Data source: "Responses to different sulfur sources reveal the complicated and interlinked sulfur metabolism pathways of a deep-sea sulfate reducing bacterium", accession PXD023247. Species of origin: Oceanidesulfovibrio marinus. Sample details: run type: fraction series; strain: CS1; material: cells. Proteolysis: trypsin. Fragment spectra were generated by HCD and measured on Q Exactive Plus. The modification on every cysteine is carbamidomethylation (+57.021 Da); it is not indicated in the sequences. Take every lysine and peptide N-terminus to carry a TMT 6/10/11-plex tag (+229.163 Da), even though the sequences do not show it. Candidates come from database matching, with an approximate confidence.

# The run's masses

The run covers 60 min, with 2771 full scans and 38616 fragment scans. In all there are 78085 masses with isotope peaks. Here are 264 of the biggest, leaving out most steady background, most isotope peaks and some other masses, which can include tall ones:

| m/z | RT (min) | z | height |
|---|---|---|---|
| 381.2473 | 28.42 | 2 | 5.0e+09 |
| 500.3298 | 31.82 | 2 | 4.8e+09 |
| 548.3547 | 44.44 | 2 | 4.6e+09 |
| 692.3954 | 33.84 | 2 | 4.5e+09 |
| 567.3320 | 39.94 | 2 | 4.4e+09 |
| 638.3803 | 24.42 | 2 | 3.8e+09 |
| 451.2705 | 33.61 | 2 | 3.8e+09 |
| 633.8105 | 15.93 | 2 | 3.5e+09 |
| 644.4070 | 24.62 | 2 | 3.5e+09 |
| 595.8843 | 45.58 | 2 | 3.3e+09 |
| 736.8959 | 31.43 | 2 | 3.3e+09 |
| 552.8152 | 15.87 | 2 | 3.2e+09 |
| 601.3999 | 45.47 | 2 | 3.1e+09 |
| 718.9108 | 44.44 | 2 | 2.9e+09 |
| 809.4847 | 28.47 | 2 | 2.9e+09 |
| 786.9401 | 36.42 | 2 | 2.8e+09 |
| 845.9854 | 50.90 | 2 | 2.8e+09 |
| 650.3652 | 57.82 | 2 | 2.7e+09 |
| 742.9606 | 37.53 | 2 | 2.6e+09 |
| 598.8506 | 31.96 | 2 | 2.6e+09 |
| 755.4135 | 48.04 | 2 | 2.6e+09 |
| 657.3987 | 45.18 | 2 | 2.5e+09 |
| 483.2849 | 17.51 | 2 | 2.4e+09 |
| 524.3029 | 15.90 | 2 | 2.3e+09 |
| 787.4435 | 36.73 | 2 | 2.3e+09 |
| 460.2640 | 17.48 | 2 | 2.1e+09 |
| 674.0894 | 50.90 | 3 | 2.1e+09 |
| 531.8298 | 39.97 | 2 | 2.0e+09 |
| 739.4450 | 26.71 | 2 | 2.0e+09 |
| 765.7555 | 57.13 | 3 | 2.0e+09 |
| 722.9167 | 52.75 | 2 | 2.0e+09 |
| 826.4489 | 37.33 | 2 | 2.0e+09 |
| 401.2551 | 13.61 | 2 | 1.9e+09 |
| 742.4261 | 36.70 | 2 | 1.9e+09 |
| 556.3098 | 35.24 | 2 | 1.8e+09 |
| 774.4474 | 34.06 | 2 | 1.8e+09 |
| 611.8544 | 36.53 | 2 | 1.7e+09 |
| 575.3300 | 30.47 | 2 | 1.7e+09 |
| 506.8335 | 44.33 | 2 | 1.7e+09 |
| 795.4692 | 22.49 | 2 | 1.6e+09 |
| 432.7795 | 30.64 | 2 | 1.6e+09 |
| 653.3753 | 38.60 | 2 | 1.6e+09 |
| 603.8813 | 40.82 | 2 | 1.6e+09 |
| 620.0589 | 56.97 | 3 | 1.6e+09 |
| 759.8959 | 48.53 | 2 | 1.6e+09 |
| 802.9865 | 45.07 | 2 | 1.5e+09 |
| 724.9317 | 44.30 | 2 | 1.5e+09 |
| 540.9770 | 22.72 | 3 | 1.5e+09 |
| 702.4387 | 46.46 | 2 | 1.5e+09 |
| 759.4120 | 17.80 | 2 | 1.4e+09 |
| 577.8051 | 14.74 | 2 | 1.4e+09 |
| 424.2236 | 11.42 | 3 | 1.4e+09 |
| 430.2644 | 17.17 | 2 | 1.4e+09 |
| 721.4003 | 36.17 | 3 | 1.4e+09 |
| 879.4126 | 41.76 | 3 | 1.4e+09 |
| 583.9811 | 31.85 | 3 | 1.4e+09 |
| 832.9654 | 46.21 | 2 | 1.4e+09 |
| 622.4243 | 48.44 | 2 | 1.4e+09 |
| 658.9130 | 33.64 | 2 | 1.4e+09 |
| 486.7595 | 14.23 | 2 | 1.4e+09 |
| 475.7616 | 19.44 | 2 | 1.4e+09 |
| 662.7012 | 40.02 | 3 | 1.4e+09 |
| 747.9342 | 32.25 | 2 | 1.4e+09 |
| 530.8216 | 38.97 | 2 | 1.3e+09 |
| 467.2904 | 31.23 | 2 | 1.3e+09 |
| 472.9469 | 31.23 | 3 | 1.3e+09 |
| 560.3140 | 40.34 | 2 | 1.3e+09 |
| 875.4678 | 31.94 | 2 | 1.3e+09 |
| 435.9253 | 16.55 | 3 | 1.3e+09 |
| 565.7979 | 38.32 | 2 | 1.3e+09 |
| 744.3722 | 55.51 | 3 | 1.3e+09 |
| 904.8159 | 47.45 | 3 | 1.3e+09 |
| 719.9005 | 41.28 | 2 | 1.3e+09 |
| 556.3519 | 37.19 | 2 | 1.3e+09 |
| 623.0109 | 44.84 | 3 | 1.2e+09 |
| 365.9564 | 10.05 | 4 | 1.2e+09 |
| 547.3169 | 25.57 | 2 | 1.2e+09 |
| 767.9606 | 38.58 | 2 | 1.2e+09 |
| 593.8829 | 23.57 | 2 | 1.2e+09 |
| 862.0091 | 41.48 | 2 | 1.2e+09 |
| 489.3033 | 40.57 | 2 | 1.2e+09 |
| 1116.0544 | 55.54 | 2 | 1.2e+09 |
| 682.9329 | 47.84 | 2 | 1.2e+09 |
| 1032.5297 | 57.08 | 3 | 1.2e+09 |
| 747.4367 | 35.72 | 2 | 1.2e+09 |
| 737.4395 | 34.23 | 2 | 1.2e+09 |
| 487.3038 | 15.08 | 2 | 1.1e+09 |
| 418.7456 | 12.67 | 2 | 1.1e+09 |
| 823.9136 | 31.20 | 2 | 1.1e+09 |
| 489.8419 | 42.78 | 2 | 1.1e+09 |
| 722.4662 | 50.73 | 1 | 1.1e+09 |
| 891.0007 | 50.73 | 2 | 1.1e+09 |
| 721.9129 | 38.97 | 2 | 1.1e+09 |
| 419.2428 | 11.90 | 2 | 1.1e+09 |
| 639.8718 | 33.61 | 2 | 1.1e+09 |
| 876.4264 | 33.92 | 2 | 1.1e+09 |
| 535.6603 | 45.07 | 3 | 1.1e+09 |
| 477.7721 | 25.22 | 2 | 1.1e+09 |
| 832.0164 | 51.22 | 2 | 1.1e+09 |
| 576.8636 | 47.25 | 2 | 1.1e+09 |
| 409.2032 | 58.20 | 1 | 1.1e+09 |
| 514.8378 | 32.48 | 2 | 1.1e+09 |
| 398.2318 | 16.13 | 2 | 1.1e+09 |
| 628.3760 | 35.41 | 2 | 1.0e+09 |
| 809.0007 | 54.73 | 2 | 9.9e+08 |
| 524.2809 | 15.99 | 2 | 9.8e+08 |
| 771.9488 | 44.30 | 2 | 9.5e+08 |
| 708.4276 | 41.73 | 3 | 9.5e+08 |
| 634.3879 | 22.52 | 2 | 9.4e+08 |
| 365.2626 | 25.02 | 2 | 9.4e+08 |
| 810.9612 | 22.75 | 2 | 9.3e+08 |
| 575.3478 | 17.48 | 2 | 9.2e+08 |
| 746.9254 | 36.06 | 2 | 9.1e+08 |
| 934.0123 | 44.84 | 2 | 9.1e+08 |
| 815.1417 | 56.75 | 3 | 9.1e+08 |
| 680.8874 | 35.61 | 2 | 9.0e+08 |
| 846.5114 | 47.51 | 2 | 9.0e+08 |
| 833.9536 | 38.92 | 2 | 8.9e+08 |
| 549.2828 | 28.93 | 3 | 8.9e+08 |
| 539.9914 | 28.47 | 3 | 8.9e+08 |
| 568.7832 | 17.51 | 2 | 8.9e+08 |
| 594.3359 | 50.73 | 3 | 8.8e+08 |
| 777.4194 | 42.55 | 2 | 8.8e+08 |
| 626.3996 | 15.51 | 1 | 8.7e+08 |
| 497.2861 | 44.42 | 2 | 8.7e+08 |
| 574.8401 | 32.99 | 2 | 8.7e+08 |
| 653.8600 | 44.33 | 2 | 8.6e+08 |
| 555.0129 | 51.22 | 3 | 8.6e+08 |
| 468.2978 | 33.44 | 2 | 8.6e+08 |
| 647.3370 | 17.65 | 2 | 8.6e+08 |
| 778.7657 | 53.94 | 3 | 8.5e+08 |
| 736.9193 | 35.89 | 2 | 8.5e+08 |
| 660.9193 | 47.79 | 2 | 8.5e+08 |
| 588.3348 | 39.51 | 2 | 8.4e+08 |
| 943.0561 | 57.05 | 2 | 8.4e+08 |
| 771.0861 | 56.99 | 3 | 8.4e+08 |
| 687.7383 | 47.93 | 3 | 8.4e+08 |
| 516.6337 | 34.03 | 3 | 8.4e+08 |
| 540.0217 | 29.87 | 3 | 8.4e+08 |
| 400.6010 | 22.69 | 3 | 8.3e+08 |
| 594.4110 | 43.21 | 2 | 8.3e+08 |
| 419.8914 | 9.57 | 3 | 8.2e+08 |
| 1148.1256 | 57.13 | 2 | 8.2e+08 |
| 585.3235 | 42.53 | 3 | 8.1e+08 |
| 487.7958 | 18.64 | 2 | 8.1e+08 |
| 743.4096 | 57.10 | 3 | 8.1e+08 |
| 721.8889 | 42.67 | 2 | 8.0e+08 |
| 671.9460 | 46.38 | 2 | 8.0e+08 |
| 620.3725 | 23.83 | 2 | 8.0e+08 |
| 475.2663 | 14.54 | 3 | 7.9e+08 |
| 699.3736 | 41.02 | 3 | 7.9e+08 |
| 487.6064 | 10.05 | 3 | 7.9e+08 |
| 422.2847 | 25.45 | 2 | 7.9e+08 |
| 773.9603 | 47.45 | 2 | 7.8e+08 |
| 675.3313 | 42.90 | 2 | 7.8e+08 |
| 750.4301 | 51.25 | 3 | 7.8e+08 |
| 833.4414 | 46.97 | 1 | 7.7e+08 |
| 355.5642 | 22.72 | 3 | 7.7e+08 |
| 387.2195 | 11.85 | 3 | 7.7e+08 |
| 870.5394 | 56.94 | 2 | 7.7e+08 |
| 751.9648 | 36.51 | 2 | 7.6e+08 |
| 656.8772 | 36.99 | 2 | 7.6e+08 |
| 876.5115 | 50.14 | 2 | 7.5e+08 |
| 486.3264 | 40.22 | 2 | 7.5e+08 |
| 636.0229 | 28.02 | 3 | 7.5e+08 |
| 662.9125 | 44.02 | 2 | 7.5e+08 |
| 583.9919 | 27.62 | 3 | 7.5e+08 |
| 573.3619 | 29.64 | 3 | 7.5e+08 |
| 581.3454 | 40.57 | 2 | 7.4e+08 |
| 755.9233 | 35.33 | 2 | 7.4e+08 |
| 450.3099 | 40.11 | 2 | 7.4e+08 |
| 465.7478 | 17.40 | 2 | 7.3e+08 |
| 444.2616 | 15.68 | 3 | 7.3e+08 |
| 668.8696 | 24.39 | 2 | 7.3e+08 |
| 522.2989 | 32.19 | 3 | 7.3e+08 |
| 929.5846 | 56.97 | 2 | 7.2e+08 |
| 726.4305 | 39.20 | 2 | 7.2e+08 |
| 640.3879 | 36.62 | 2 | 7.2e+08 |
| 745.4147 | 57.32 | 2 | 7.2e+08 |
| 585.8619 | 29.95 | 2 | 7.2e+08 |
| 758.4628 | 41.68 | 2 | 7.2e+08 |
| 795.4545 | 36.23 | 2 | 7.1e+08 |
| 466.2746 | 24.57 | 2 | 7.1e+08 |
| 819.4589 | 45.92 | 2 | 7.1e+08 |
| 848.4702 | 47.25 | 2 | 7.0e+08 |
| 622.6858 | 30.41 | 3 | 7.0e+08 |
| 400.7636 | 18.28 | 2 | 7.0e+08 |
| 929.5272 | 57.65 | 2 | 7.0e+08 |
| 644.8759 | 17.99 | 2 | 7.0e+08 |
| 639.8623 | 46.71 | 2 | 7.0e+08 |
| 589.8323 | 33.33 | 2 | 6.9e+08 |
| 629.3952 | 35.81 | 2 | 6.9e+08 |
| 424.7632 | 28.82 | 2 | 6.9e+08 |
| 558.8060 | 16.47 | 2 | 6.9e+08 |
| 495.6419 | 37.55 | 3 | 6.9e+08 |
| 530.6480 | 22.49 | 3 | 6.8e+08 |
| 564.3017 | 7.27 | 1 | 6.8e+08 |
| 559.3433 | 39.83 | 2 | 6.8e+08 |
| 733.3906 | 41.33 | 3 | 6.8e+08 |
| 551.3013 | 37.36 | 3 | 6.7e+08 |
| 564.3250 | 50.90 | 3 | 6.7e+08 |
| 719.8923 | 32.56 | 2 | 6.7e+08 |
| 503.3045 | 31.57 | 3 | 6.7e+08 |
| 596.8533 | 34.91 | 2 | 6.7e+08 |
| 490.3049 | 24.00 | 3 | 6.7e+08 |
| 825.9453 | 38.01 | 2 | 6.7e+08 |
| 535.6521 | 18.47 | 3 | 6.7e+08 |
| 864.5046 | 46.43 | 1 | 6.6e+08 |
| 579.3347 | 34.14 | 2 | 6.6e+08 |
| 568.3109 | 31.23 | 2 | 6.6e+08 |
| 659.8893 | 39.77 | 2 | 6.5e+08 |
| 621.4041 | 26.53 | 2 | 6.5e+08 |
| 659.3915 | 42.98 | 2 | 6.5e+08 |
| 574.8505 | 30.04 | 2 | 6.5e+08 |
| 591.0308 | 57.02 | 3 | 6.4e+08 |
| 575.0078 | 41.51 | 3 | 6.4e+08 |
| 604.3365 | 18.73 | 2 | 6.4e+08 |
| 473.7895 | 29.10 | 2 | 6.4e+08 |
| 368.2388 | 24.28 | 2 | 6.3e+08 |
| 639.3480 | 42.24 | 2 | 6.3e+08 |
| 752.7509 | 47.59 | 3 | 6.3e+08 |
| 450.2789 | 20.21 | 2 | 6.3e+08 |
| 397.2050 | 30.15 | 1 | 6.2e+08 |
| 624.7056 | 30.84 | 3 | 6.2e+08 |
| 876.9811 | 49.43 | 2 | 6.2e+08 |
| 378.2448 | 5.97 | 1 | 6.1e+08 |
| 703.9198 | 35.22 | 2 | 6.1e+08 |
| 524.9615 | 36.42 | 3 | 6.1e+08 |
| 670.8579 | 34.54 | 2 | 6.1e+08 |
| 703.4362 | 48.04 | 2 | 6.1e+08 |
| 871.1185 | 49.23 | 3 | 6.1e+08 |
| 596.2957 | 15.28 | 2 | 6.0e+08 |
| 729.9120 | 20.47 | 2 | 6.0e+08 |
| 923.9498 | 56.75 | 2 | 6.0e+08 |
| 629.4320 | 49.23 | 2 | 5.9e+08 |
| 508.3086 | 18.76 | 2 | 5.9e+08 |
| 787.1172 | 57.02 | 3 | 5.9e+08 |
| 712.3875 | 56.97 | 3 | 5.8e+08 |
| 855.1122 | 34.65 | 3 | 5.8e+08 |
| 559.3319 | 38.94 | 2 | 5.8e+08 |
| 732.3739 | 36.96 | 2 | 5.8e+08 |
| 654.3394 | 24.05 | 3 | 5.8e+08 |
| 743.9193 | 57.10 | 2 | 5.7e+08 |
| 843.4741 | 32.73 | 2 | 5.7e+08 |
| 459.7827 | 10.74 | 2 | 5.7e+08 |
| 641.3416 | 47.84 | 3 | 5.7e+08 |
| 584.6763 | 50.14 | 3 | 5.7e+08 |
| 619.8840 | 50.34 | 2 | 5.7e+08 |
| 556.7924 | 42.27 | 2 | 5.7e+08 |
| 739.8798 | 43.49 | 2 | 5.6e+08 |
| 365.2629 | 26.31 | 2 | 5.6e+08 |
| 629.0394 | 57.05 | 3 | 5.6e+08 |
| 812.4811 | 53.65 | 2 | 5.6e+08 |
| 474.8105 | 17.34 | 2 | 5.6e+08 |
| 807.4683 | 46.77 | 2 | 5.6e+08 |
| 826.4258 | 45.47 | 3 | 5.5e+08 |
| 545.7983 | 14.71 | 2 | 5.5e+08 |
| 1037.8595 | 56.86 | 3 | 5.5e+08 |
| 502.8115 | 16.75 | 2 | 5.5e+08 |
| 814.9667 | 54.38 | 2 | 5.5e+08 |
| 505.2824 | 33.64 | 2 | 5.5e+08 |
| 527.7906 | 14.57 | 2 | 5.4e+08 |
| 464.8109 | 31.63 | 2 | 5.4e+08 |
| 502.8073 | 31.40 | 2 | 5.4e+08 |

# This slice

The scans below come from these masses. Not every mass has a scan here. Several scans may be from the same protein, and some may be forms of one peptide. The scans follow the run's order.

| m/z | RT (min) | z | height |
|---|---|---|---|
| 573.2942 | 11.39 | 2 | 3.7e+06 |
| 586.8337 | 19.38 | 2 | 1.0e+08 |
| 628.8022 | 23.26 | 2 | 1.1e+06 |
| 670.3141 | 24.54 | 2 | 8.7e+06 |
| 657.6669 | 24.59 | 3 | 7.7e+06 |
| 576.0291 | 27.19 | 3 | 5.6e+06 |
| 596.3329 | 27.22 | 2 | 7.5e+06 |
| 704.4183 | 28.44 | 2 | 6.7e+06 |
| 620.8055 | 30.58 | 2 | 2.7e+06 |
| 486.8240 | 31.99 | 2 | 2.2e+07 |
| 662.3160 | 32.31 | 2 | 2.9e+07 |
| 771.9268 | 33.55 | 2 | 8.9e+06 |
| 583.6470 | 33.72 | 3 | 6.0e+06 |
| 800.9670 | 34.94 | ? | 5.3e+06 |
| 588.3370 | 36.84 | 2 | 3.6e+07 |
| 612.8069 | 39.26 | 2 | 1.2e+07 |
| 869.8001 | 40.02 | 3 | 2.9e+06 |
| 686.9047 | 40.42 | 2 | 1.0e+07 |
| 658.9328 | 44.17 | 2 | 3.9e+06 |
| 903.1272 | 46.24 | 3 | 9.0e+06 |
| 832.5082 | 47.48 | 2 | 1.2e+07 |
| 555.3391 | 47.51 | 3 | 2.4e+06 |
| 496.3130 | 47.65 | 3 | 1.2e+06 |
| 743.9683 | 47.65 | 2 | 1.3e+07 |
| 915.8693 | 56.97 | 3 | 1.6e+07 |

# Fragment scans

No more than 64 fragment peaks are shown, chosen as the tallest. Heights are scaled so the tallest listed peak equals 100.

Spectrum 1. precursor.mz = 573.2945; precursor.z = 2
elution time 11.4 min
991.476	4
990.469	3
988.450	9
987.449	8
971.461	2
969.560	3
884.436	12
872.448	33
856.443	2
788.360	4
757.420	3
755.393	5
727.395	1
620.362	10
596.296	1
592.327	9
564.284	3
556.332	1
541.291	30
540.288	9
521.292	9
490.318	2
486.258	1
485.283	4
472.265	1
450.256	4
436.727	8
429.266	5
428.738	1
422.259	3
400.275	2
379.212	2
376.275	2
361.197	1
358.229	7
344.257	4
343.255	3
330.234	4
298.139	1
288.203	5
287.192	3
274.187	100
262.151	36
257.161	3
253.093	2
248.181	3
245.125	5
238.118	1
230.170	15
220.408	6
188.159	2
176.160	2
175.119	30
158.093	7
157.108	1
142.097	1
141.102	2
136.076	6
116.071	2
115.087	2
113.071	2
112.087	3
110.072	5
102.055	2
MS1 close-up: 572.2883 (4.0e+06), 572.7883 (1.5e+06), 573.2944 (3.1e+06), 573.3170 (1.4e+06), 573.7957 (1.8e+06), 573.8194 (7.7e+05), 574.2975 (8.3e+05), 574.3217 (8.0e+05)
Interpretation: QAYYESR [firm, 99%]
Fragment assignments:
y1: 175.119
y2: 262.151
y6: 788.360
b1: 358.229
b2: 429.266
b3: 592.327
b4: 755.393
b5: 884.436
b6: 971.461
y1-H2O: 157.108
y1-NH3: 158.093
y2-NH3: 245.125
a1: 330.234
a4: 727.395
a5: 856.443
prec-H2O(2+): 564.284
Imm-E: 102.055
Imm-R-NH3: 112.087
Imm-Y: 136.076
cleaved tag: 230.170
Another precursor seems to contribute: GYAVHDVR (2+, m/z 573.32): y2 274.187, b2 450.256, b3 521.292, b4 620.362, b5 757.420, b6 872.448

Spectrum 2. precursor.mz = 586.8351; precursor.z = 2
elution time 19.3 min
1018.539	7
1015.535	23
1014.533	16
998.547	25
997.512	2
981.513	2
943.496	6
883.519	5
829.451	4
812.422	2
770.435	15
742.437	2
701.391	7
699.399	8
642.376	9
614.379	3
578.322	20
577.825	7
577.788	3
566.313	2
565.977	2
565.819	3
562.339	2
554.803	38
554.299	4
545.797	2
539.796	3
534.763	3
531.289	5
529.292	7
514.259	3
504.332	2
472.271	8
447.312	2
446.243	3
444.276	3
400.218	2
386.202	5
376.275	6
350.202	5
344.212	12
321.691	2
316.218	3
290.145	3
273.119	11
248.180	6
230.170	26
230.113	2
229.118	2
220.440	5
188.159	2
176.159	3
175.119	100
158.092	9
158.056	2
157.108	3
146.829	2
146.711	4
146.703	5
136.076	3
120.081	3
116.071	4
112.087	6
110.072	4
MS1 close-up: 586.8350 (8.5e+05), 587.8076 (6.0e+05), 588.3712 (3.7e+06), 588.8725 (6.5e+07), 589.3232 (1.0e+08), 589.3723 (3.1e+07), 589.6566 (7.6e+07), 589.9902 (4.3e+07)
Interpretation: NQGIGALDR [firm, 99%]
Fragment assignments:
y1: 175.119
y2: 290.145
y5: 531.289
y7: 701.391
y8: 829.451
b1: 344.212
b2: 472.271
b3: 529.292
b4: 642.376
b5: 699.399
b6: 770.435
b7: 883.519
b8: 998.547
y1-H2O: 157.108
y1-NH3: 158.092
y2-NH3: 273.119
y3-NH3: 386.202
y5-NH3: 514.259
y8-NH3: 812.422
b8-NH3: 981.513
a1: 316.218
a2: 444.276
a4: 614.379
a6: 742.437
prec-H2O(2+): 577.825
prec-NH3(2+): 578.322
internal LD: 229.118
Imm-R-NH3: 112.087
cleaved tag: 230.170

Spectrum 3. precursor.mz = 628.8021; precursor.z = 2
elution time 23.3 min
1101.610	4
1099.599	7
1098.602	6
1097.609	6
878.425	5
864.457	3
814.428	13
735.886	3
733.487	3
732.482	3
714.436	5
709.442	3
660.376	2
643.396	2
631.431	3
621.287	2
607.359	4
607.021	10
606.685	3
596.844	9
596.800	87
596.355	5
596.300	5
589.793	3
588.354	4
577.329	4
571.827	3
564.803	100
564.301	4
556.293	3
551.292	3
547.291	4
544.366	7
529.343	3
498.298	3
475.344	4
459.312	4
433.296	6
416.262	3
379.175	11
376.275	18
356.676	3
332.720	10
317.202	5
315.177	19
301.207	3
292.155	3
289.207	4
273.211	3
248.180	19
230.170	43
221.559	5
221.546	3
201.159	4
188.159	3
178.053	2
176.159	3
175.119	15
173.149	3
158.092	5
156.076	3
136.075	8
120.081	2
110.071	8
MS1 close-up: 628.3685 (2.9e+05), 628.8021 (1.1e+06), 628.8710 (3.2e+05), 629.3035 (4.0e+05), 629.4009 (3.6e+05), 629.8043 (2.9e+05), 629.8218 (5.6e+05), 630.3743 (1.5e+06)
Interpretation: SM[+15.9949]IWDM[+15.9949]GR [good, 90%]
Fragment assignments:
y1: 175.119
y3: 379.175
b1: 317.202
b5: 878.425
y1-NH3: 158.092
y3-CH4SO: 315.177
b5-CH4SO: 814.428
a1: 289.207
prec-CH4SO(2+): 596.800
cleaved tag: 230.170

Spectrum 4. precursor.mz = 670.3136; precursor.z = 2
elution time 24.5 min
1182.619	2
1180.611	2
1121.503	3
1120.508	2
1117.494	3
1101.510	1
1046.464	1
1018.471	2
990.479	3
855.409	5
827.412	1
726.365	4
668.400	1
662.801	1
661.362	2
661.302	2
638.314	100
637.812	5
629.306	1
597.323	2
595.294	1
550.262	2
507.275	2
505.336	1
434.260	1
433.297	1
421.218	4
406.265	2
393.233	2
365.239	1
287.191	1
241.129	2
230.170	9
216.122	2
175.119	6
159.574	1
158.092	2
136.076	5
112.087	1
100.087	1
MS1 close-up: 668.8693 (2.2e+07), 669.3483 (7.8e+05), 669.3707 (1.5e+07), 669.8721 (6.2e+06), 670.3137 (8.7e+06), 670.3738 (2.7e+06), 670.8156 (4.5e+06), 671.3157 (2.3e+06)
Interpretation: GFYEEYM[+15.9949]R [firm, 99%]
Fragment assignments:
y1: 175.119
b1: 287.191
b2: 434.260
b3: 597.323
b4: 726.365
b5: 855.409
b6: 1018.471
y1-NH3: 158.092
y3-CH4SO: 421.218
y4-CH4SO: 550.262
b7-CH4SO: 1101.510
a2: 406.265
a5: 827.412
a6: 990.479
prec-CH4SO(2+): 638.314
prec-H2O(2+): 661.302
Imm-R-NH3: 112.087
Imm-Y: 136.076
cleaved tag: 230.170

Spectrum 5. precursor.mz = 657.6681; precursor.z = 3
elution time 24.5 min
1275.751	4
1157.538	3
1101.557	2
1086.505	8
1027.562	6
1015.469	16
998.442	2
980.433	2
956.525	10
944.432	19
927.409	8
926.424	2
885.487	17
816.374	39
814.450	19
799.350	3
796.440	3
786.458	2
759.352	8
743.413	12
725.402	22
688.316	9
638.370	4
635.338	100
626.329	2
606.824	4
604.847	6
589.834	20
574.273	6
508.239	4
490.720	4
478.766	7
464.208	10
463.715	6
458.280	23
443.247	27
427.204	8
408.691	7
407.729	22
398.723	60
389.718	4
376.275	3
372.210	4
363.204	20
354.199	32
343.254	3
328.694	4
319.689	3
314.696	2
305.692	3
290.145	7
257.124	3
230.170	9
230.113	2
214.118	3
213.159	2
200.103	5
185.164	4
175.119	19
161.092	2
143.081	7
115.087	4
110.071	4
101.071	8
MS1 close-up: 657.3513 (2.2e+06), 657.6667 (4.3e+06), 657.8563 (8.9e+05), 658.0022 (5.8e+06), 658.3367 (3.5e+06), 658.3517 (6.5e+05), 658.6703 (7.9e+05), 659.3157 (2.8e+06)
Interpretation: IDPTSAAAAQGANFHDR [firm, 99%]
Fragment assignments:
y1: 175.119
y2: 290.145
y3: 427.204
y4: 574.273
y5: 688.316
y6: 759.352
y7: 816.374
y7(2+): 408.691
y8: 944.432
y9: 1015.469
y9(2+): 508.239
y10: 1086.505
y11: 1157.538
b1: 343.254
b2: 458.280
b5: 743.413
b6: 814.450
b7: 885.487
b8: 956.525
b9: 1027.562
y7-NH3: 799.350
y8-H2O: 926.424
y8-NH3: 927.409
y8-H2O(2+): 463.715
y8-NH3(2+): 464.208
y9-NH3: 998.442
b4-H2O: 638.370
b5-H2O: 725.402
b6-H2O: 796.440
a6: 786.458
internal AA-CO: 115.087
internal AA: 143.081
internal AQ: 200.103
internal AAA: 214.118
internal SAA: 230.113
internal AQG: 257.124
Imm-Q: 101.071
Imm-H: 110.071
cleaved tag: 230.170

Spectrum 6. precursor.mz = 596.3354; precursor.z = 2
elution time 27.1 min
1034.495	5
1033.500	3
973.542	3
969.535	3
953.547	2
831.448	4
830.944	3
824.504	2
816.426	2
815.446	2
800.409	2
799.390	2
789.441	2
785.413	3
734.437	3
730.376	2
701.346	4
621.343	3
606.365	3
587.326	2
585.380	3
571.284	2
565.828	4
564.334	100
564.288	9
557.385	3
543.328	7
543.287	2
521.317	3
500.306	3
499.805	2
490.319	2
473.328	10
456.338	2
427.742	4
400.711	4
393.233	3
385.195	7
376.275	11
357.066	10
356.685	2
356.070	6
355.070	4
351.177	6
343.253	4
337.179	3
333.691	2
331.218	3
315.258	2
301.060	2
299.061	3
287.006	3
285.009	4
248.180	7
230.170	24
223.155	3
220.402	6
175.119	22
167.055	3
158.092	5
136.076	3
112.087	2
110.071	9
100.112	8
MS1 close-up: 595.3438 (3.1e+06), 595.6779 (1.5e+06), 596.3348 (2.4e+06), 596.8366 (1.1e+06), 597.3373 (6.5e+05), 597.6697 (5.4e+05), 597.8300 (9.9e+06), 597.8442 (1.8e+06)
Interpretation: LLEM[+15.9949]GVER [good, 90%]
Fragment assignments:
y1: 175.119
b1: 343.253
b2: 456.338
b3: 585.380
b5: 789.441
y1-NH3: 158.092
y5-CH4SO: 543.287
y7-CH4SO: 785.413
b6-CH4SO: 824.504
b7-CH4SO: 953.547
a1: 315.258
a3: 557.385
prec-CH4SO(2+): 564.334
prec-H2O(2+): 587.326
Imm-R-NH3: 112.087
cleaved tag: 230.170

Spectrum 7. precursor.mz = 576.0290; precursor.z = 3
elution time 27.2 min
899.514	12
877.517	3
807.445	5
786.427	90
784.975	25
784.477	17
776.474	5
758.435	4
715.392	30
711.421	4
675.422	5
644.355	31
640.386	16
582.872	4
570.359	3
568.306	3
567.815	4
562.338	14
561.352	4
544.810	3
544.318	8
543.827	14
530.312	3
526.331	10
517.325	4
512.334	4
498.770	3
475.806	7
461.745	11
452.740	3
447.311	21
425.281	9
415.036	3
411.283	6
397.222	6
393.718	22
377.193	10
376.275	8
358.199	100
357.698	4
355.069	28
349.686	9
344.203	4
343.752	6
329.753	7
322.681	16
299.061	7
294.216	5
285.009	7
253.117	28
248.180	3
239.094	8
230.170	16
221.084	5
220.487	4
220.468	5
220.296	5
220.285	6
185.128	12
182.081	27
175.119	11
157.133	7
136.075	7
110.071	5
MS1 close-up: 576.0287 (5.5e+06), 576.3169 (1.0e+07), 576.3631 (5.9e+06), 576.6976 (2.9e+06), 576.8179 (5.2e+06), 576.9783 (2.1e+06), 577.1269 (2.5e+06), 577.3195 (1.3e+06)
Interpretation: KVYTTIDAK [firm, 99%]
Fragment assignments:
y1: 376.275
y2: 447.311
y3: 562.338
y4: 675.422
y5: 776.474
y6: 877.517
b1(2+): 294.216
b2(2+): 343.752
b3(2+): 425.281
b4(2+): 475.806
b5(2+): 526.331
b6(2+): 582.872
b7(2+): 640.386
b5-H2O(2+): 517.325
Imm-Y: 136.075
cleaved tag: 230.170

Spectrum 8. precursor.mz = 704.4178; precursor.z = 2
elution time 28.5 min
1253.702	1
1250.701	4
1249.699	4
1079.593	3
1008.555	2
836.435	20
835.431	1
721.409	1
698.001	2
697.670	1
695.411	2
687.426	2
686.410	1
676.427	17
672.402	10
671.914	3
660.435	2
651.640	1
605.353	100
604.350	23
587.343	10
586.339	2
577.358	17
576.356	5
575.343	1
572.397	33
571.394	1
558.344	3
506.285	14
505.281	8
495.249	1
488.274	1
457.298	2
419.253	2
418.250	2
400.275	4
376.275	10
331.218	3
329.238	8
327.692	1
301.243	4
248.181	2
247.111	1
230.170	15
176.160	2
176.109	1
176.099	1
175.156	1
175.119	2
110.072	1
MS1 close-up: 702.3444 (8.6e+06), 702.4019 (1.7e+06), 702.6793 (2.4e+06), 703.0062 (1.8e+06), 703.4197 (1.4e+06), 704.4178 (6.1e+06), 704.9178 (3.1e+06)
Interpretation: VAGTYDPVK [firm, 99%]
Fragment assignments:
y1: 376.275
y3: 572.397
y4: 687.426
y7: 1008.555
y8: 1079.593
b1: 329.238
b2: 400.275
b3: 457.298
b4: 558.344
b5: 721.409
b6: 836.435
a1: 301.243
prec-H2O(2+): 695.411
cleaved tag: 230.170

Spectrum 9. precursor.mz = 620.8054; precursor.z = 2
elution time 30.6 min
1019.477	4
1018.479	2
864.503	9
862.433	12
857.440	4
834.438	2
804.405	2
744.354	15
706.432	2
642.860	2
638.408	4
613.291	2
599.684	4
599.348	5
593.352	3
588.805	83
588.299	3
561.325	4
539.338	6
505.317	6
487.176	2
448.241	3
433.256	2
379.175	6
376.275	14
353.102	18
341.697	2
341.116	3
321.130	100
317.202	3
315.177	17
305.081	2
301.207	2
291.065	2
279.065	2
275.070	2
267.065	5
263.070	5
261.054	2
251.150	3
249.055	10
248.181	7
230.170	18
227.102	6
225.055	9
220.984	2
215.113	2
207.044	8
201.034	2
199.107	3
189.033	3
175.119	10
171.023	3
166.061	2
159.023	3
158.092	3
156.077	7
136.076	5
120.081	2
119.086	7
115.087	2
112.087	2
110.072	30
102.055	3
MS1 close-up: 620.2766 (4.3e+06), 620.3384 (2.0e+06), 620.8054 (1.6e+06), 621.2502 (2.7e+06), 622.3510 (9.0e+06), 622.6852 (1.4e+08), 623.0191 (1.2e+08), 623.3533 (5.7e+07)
Compared with scan 3, the neutral mass is about 15.99 Da lighter. Shared peaks include that scan's b1, y1 and y3. Shifted by that mass: that scan's b5 to 862.433.
Interpretation: SMIWDM[+15.9949]GR [good, 90%]
Fragment assignments:
y1: 175.119
y3: 379.175
b1: 317.202
b2: 448.241
b3: 561.325
b5: 862.433
y1-NH3: 158.092
y2-NH3: 215.113
y3-CH4SO: 315.177
a5: 834.438
prec-CH4SO(2+): 588.805
Imm-R-NH3: 112.087
cleaved tag: 230.170

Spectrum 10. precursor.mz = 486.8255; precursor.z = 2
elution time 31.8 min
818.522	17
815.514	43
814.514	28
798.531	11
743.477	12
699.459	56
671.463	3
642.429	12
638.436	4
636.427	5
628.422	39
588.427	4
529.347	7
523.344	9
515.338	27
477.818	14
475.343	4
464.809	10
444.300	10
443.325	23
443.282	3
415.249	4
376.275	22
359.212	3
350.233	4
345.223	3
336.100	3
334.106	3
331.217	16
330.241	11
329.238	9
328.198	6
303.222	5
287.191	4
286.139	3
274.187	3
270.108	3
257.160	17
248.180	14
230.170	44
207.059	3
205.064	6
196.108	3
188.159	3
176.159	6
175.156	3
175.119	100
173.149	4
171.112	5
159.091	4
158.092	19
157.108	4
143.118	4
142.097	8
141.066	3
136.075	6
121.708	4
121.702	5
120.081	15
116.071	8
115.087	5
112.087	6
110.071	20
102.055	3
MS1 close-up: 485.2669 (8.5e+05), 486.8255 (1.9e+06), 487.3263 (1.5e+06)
Interpretation: TLALAVR [tentative, 50%] / TLAIAVR [tentative, 50%]
I/L variants: identical fragment masses.
Fragment assignments for the first candidate:
y1: 175.119
y2: 274.187
y3: 345.223
y5: 529.347
y6: 642.429
b1: 331.217
b2: 444.300
b3: 515.338
b4: 628.422
b5: 699.459
b6: 798.531
y1-H2O: 157.108
y1-NH3: 158.092
y2-NH3: 257.160
y3-NH3: 328.198
a1: 303.222
a5: 671.463
prec-H2O(2+): 477.818
internal AV-CO: 143.118
internal AV: 171.112
Imm-R-NH3: 112.087
cleaved tag: 230.170

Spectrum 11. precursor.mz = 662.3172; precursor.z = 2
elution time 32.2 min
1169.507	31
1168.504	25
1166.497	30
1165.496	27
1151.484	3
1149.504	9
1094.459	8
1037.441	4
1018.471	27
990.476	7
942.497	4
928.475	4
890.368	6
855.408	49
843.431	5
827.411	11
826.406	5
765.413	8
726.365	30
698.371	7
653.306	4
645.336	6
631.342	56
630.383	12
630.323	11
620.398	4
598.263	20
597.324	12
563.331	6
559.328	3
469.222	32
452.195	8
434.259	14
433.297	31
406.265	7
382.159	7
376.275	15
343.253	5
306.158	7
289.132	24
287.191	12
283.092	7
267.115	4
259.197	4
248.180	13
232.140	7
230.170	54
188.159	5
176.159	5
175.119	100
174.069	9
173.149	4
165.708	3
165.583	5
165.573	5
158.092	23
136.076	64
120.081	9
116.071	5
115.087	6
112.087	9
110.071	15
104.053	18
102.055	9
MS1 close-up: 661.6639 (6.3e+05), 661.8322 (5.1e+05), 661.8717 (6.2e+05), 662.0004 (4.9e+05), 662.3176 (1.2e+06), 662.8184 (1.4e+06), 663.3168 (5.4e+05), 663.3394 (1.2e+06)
Against scan 4, this peptide measures about 15.99 Da lighter. The peaks in common include that scan's b1, b2, b3, b4, b5, b6 and y1.
Interpretation: GFYEEYMR [firm, 99%]
Fragment assignments:
y1: 175.119
y2: 306.158
y3: 469.222
y4: 598.263
y6: 890.368
y7: 1037.441
b1: 287.191
b2: 434.259
b3: 597.324
b4: 726.365
b5: 855.408
b6: 1018.471
b7: 1149.504
y1-NH3: 158.092
y2-NH3: 289.132
y3-NH3: 452.195
a1: 259.197
a2: 406.265
a4: 698.371
a5: 827.411
a6: 990.476
prec-H2O(2+): 653.306
Imm-E: 102.055
Imm-M: 104.053
Imm-R-NH3: 112.087
Imm-F: 120.081
Imm-Y: 136.076
cleaved tag: 230.170

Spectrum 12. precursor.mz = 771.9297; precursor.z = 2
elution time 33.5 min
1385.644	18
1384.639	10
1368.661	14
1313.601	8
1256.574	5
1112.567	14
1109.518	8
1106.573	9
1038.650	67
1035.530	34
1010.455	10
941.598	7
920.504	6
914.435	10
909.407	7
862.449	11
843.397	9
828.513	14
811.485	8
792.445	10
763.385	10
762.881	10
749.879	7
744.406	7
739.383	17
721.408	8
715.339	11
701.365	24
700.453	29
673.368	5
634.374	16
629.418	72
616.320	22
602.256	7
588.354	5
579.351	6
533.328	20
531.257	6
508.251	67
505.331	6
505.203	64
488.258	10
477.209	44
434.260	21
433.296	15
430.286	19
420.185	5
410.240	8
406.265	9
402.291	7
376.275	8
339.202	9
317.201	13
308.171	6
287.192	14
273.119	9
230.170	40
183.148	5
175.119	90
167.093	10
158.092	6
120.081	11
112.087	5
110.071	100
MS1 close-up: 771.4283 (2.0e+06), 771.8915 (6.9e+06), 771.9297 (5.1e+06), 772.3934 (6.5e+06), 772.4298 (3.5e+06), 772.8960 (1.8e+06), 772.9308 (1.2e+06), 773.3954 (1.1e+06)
Interpretation: SIPIIEGDQANR isolated at M+1 [tentative, 55%]
Fragment assignments:
y1: 175.119
y4: 488.258
y10: 1112.567
b1: 317.201
b2: 430.286
y1-NH3: 158.092
a2: 402.291
Imm-R-NH3: 112.087
cleaved tag: 230.170

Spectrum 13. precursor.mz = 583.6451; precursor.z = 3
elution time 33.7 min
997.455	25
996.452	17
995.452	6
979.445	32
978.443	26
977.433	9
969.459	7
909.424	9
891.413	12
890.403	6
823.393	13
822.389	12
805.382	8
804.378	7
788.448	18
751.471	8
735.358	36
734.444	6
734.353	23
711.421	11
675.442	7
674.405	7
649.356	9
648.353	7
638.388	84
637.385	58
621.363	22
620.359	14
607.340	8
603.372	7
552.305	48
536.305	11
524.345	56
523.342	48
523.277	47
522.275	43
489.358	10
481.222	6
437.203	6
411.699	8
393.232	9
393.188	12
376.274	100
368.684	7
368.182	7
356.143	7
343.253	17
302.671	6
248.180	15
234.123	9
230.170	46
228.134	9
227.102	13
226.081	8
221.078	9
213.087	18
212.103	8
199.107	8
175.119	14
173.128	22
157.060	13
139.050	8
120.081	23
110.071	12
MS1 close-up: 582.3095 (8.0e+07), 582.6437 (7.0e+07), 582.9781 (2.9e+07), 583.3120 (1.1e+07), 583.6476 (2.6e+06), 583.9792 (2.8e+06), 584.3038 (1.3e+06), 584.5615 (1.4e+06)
Interpretation: no confident match

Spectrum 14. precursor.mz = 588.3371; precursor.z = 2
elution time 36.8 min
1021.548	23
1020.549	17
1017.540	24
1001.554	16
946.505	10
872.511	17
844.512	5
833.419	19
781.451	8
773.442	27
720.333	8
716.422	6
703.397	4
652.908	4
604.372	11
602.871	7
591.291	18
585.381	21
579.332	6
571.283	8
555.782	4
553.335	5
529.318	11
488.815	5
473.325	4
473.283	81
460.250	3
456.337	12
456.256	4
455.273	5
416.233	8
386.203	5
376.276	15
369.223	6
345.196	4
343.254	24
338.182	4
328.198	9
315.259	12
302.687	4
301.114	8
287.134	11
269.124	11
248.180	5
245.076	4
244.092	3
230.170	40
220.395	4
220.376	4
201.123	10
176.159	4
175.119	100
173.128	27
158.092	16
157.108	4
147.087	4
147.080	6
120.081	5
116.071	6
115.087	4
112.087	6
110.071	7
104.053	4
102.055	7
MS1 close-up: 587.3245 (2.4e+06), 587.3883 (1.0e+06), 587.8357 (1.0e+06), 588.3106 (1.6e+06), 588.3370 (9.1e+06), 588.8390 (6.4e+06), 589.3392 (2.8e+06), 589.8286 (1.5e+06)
Relative to scan 6, the neutral mass is about 16.00 Da lighter. The peaks in common include scan 6's b1, b2, b3 and y1. Shifted by that mass: scan 6's b5 to 773.442.
Interpretation: LLEMGVER [firm, 99%]
Fragment assignments:
y1: 175.119
y4: 460.250
y5: 591.291
y6: 720.333
y7: 833.419
b1: 343.254
b2: 456.337
b3: 585.381
b4: 716.422
b5: 773.442
b6: 872.511
b7: 1001.554
y1-H2O: 157.108
y1-NH3: 158.092
y2-NH3: 287.134
y3-NH3: 386.203
a1: 315.259
a6: 844.512
prec-H2O(2+): 579.332
Imm-E: 102.055
Imm-M: 104.053
Imm-R-NH3: 112.087
cleaved tag: 230.170

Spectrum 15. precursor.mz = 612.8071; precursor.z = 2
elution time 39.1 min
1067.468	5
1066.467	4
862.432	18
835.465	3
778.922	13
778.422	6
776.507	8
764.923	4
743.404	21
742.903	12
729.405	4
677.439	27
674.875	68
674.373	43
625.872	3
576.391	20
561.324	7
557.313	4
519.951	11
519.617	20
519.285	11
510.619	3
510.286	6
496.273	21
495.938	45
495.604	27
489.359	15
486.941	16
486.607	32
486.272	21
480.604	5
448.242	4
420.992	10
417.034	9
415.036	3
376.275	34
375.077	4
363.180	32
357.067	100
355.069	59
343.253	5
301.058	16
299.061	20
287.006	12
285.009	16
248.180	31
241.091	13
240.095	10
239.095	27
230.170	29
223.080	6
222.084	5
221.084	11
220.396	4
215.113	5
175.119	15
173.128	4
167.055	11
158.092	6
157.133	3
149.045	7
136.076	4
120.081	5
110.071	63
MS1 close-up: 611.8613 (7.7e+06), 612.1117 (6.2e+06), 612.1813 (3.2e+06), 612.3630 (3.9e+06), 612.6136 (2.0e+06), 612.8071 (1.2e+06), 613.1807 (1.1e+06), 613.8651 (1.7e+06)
Against scan 9, this peptide measures about 16.00 Da lighter. Recurring here: that scan's b2, b3, b5 and y1. Moved by the same mass: that scan's y3 to 363.180.
Interpretation: SMIWDMGR [good, 90%]
Fragment assignments:
y1: 175.119
y3: 363.180
b2: 448.242
b3: 561.324
b5: 862.432
y1-NH3: 158.092
y2-NH3: 215.113
cleaved tag: 230.170

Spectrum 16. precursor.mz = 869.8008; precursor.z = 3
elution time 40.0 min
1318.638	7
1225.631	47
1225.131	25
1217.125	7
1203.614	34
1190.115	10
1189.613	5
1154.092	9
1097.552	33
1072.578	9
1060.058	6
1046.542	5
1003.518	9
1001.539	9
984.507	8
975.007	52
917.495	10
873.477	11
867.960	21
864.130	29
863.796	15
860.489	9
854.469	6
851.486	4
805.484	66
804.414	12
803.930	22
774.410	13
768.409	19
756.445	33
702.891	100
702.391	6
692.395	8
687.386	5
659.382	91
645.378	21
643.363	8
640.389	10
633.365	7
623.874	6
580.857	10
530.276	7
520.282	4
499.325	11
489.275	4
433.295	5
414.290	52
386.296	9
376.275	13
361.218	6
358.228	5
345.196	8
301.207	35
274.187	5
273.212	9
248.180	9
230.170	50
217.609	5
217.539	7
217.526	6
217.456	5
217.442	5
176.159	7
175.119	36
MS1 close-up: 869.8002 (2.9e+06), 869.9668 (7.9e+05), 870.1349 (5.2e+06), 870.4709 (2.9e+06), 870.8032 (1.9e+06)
Interpretation: ALPEKYEDMAQVDGLQSVR [firm, 99%]
Fragment assignments:
y1: 175.119
y2: 274.187
y3: 361.218
y4: 489.275
y6: 659.382
y7: 774.410
y8: 873.477
y9: 1001.539
y10: 1072.578
y11: 1203.614
y12: 1318.638
y15(2+): 984.507
y17(2+): 1097.552
y18(2+): 1154.092
b1: 301.207
b2: 414.290
b4: 640.389
b5(2+): 499.325
b6(2+): 580.857
b7(2+): 645.378
b8(2+): 702.891
b9(2+): 768.409
b10(2+): 803.930
b11(2+): 867.960
b12(2+): 917.495
b13(2+): 975.007
b14(2+): 1003.518
b15(2+): 1060.058
a1: 273.212
a2: 386.296
prec-H2O(3+): 863.796
prec-NH3(3+): 864.130
cleaved tag: 230.170

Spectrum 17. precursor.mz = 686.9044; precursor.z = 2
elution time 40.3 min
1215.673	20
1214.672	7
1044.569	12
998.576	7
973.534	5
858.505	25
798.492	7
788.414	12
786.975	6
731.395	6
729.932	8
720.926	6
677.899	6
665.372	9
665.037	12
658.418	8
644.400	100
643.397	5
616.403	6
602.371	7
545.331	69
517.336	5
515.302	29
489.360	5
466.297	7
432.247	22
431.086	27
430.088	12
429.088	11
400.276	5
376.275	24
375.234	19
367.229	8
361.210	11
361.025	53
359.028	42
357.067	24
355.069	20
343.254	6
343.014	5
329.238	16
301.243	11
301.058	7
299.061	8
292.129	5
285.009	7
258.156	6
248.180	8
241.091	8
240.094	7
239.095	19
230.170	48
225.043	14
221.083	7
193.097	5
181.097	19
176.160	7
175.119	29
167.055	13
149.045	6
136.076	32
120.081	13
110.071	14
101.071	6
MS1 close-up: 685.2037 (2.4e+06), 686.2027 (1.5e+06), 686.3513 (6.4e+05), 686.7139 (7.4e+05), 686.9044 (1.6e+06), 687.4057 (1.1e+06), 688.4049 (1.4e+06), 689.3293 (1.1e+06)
Interpretation: VADGLLAESIR [firm, 99%]
Fragment assignments:
y1: 175.119
y3: 375.234
y8: 858.505
y9: 973.534
y10: 1044.569
b1: 329.238
b2: 400.276
b3: 515.302
b6: 798.492
b8: 998.576
a1: 301.243
prec-H2O(2+): 677.899
cleaved tag: 230.170

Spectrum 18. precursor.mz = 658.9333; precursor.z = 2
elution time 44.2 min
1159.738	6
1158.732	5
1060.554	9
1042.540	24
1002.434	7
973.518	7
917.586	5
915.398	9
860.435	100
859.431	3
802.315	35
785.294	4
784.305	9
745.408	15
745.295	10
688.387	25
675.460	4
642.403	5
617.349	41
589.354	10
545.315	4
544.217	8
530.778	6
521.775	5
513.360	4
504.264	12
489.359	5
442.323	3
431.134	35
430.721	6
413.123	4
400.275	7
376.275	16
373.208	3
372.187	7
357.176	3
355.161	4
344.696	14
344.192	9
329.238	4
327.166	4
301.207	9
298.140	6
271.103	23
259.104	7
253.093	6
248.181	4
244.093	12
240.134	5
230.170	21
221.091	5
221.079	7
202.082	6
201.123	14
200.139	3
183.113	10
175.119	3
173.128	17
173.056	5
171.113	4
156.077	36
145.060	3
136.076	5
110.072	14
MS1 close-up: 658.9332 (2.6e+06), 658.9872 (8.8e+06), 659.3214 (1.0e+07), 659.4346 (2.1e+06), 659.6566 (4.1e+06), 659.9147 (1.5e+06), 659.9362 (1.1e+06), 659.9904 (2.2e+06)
Interpretation: AVLESVLK [good, 90%]
Fragment assignments:
y1: 376.275
y2: 489.359
y4: 675.460
y6: 917.586
b1: 301.207
b2: 400.275
b3: 513.360
b4: 642.403
cleaved tag: 230.170

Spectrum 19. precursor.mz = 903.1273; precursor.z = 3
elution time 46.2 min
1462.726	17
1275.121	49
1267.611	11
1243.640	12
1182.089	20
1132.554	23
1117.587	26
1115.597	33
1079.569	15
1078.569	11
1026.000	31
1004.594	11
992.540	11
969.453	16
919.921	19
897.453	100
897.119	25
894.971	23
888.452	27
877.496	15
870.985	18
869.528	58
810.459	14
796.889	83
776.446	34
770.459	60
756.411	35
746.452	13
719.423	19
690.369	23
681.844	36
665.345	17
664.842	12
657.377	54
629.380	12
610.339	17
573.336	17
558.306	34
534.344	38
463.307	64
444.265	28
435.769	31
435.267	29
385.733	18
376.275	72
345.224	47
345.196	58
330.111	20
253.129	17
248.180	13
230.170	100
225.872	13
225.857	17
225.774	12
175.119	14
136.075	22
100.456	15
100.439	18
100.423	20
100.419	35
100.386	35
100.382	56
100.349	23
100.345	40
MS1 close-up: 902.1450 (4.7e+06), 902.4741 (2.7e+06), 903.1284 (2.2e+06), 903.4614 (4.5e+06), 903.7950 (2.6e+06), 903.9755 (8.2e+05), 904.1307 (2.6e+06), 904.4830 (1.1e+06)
Interpretation: not identified

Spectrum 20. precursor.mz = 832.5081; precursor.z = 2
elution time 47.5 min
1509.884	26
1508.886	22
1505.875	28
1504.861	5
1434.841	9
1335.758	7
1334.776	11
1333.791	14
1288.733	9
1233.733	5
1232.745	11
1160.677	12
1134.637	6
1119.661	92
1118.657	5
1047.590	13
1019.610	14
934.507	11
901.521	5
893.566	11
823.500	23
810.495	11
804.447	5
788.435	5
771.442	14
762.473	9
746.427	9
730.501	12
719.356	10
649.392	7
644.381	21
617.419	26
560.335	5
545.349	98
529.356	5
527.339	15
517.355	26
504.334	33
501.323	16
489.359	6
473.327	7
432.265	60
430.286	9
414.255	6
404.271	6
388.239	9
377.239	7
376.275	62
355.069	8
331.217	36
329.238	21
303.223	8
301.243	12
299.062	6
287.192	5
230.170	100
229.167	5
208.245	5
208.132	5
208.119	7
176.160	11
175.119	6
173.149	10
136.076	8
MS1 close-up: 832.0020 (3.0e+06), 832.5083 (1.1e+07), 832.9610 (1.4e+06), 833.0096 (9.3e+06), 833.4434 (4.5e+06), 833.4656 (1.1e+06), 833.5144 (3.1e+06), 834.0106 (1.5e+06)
Interpretation: TTLPEYLLQK [firm, 99%]
Fragment assignments:
y1: 376.275
y2: 504.334
y3: 617.419
y4: 730.501
y5: 893.566
y7: 1119.661
y7(2+): 560.335
y8: 1232.745
y9: 1333.791
b1: 331.217
b2: 432.265
b3: 545.349
b5: 771.442
b6: 934.507
b7: 1047.590
b8: 1160.677
b9: 1288.733
b2-H2O: 414.255
b3-H2O: 527.339
a1: 303.223
a2: 404.271
a3: 517.355
prec-H2O(2+): 823.500
Imm-Y: 136.076
cleaved tag: 230.170

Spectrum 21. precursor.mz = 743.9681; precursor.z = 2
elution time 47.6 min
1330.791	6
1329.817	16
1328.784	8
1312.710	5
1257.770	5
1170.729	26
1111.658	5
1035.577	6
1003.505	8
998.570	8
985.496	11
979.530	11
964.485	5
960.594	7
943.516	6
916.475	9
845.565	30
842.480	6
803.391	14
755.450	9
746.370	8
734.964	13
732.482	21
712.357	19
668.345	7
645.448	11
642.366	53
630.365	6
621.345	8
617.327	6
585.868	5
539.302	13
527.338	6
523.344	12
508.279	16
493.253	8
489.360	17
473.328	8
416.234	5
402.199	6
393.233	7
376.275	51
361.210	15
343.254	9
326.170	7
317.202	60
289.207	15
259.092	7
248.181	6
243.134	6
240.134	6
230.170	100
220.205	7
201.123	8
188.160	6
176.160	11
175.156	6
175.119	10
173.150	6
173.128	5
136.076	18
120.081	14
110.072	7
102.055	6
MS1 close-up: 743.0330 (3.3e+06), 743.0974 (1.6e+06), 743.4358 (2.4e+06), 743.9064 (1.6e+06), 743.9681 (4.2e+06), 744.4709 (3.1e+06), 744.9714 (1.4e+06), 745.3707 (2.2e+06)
Interpretation: SPLDISGVLK [firm, 99%]
Fragment assignments:
y1: 376.275
y2: 489.360
y4: 645.448
y5: 732.482
y6: 845.565
y7: 960.594
y9: 1170.729
y9(2+): 585.868
b1: 317.202
b3: 527.338
b4: 642.366
b5: 755.450
b6: 842.480
b8: 998.570
b9: 1111.658
a1: 289.207
prec-H2O(2+): 734.964
internal IS-CO: 173.128
internal IS: 201.123
internal PLD: 326.170
cleaved tag: 230.170

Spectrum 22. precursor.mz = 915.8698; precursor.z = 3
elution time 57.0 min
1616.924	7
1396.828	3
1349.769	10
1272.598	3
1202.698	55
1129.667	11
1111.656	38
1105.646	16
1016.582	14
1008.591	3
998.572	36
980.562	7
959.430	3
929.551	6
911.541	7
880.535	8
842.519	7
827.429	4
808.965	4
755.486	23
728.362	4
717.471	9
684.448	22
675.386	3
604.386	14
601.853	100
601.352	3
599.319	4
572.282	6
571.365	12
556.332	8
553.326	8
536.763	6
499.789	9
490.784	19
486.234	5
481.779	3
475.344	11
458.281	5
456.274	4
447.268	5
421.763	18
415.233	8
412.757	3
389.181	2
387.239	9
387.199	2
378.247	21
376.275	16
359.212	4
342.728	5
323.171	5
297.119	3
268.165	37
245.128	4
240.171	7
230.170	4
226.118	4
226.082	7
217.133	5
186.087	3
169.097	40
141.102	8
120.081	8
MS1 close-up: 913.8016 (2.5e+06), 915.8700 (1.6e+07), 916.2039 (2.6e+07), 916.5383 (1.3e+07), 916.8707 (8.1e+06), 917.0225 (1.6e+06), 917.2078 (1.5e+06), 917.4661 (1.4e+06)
Interpretation: EVLLASSSIPAVFPPQYIEVK [firm, 99%]
Fragment assignments:
y1: 376.275
y2: 475.344
y3: 604.386
y4: 717.471
y5: 880.535
y6: 1008.591
y7: 1105.646
y7(2+): 553.326
y8: 1202.698
y8(2+): 601.853
y9: 1349.769
y9(2+): 675.386
y12: 1616.924
y12(2+): 808.965
b1: 359.212
b2: 458.281
b3: 571.365
b4: 684.448
b5: 755.486
b6: 842.519
b7: 929.551
b8: 1016.582
b9: 1129.667
b12: 1396.828
b7-H2O: 911.541
b8-H2O: 998.572
b9-H2O: 1111.656
internal PA-CO: 141.102
internal PA: 169.097
internal FP-CO: 217.133
internal PQ: 226.118
internal FP: 245.128
internal PAV: 268.165
internal PPQ: 323.171
internal PQY: 389.181
internal PAVF: 415.233
internal PPQY: 486.234
internal PPQYI: 599.319
internal PPQYIE: 728.362
Imm-F: 120.081
cleaved tag: 230.170

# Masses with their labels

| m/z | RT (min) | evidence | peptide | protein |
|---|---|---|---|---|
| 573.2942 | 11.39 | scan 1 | QAYYESR | PNPLA domain-containing protein (A0ABX6NDT2) |
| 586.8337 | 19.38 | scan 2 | NQGIGALDR | PNPLA domain-containing protein (A0ABX6NDT2) |
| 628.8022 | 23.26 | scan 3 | SM[+15.9949]IWDM[+15.9949]GR | PNPLA domain-containing protein (A0ABX6NDT2) |
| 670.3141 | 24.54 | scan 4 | GFYEEYM[+15.9949]R | HD domain-containing protein (A0ABX6NJG6) |
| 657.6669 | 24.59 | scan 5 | IDPTSAAAAQGANFHDR | PNPLA domain-containing protein (A0ABX6NDT2) |
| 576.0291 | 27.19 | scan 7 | KVYTTIDAK | PNPLA domain-containing protein (A0ABX6NDT2) |
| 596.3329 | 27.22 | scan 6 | LLEM[+15.9949]GVER | HD domain-containing protein (A0ABX6NJG6) |
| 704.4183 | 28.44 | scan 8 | VAGTYDPVK | PNPLA domain-containing protein (A0ABX6NDT2) |
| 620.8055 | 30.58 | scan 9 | SMIWDM[+15.9949]GR | PNPLA domain-containing protein (A0ABX6NDT2) |
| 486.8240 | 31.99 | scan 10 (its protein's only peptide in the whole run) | TLALAVR (I or L uncertain) | DUF1385 domain-containing protein (A0A6P1ZB33) (rests on one peptide) |
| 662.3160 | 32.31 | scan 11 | GFYEEYMR | HD domain-containing protein (A0ABX6NJG6) |
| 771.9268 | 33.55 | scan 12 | SIPIIEGDQANR isolated at M+1 (uncertain) | histidine kinase (A0ABX6NA29), if the peptide is right |
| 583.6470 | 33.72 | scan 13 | unlabelled | - |
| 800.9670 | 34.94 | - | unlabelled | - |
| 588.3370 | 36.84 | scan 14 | LLEMGVER | HD domain-containing protein (A0ABX6NJG6) |
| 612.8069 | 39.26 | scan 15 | SMIWDMGR | PNPLA domain-containing protein (A0ABX6NDT2) |
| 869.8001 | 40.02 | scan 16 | ALPEKYEDMAQVDGLQSVR | PNPLA domain-containing protein (A0ABX6NDT2) |
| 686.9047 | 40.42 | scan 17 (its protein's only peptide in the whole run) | VADGLLAESIR | Cytochrome C (A0ABX6NLC8) (rests on one peptide) |
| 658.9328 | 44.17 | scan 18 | AVLESVLK | histidine kinase (A0ABX6NA29) |
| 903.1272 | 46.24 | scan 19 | unlabelled | - |
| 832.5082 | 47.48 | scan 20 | TTLPEYLLQK | HD domain-containing protein (A0ABX6NJG6) |
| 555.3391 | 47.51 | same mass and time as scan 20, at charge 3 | TTLPEYLLQK | HD domain-containing protein (A0ABX6NJG6) |
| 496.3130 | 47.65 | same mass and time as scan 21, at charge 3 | SPLDISGVLK | histidine kinase (A0ABX6NA29) |
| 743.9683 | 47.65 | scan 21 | SPLDISGVLK | histidine kinase (A0ABX6NA29) |
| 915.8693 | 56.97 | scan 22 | EVLLASSSIPAVFPPQYIEVK | PNPLA domain-containing protein (A0ABX6NDT2) |

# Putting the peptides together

- Scans 1, 2, 3, 5, 7, 8, 9, 15, 16 and 22: 8 peptides of PNPLA domain-containing protein (E8L03_05415, A0ABX6NDT2). These scans cover residues 35-53, 75-81, 150-158, 219-226, 238-258, 284-300, 312-320 and 337-345 of its 405 residues.
- Scans 4, 6, 11, 14 and 20: 3 peptides of HD domain-containing protein (E8L03_18110, A0ABX6NJG6). These scans cover residues 63-70, 79-86 and 206-215 of its 333 residues.
- Scans 18 and 21: 2 peptides of histidine kinase (E8L03_00295, A0ABX6NA29). These scans cover residues 601-610 and 894-901 of its 908 residues. Scan 12 may belong here too.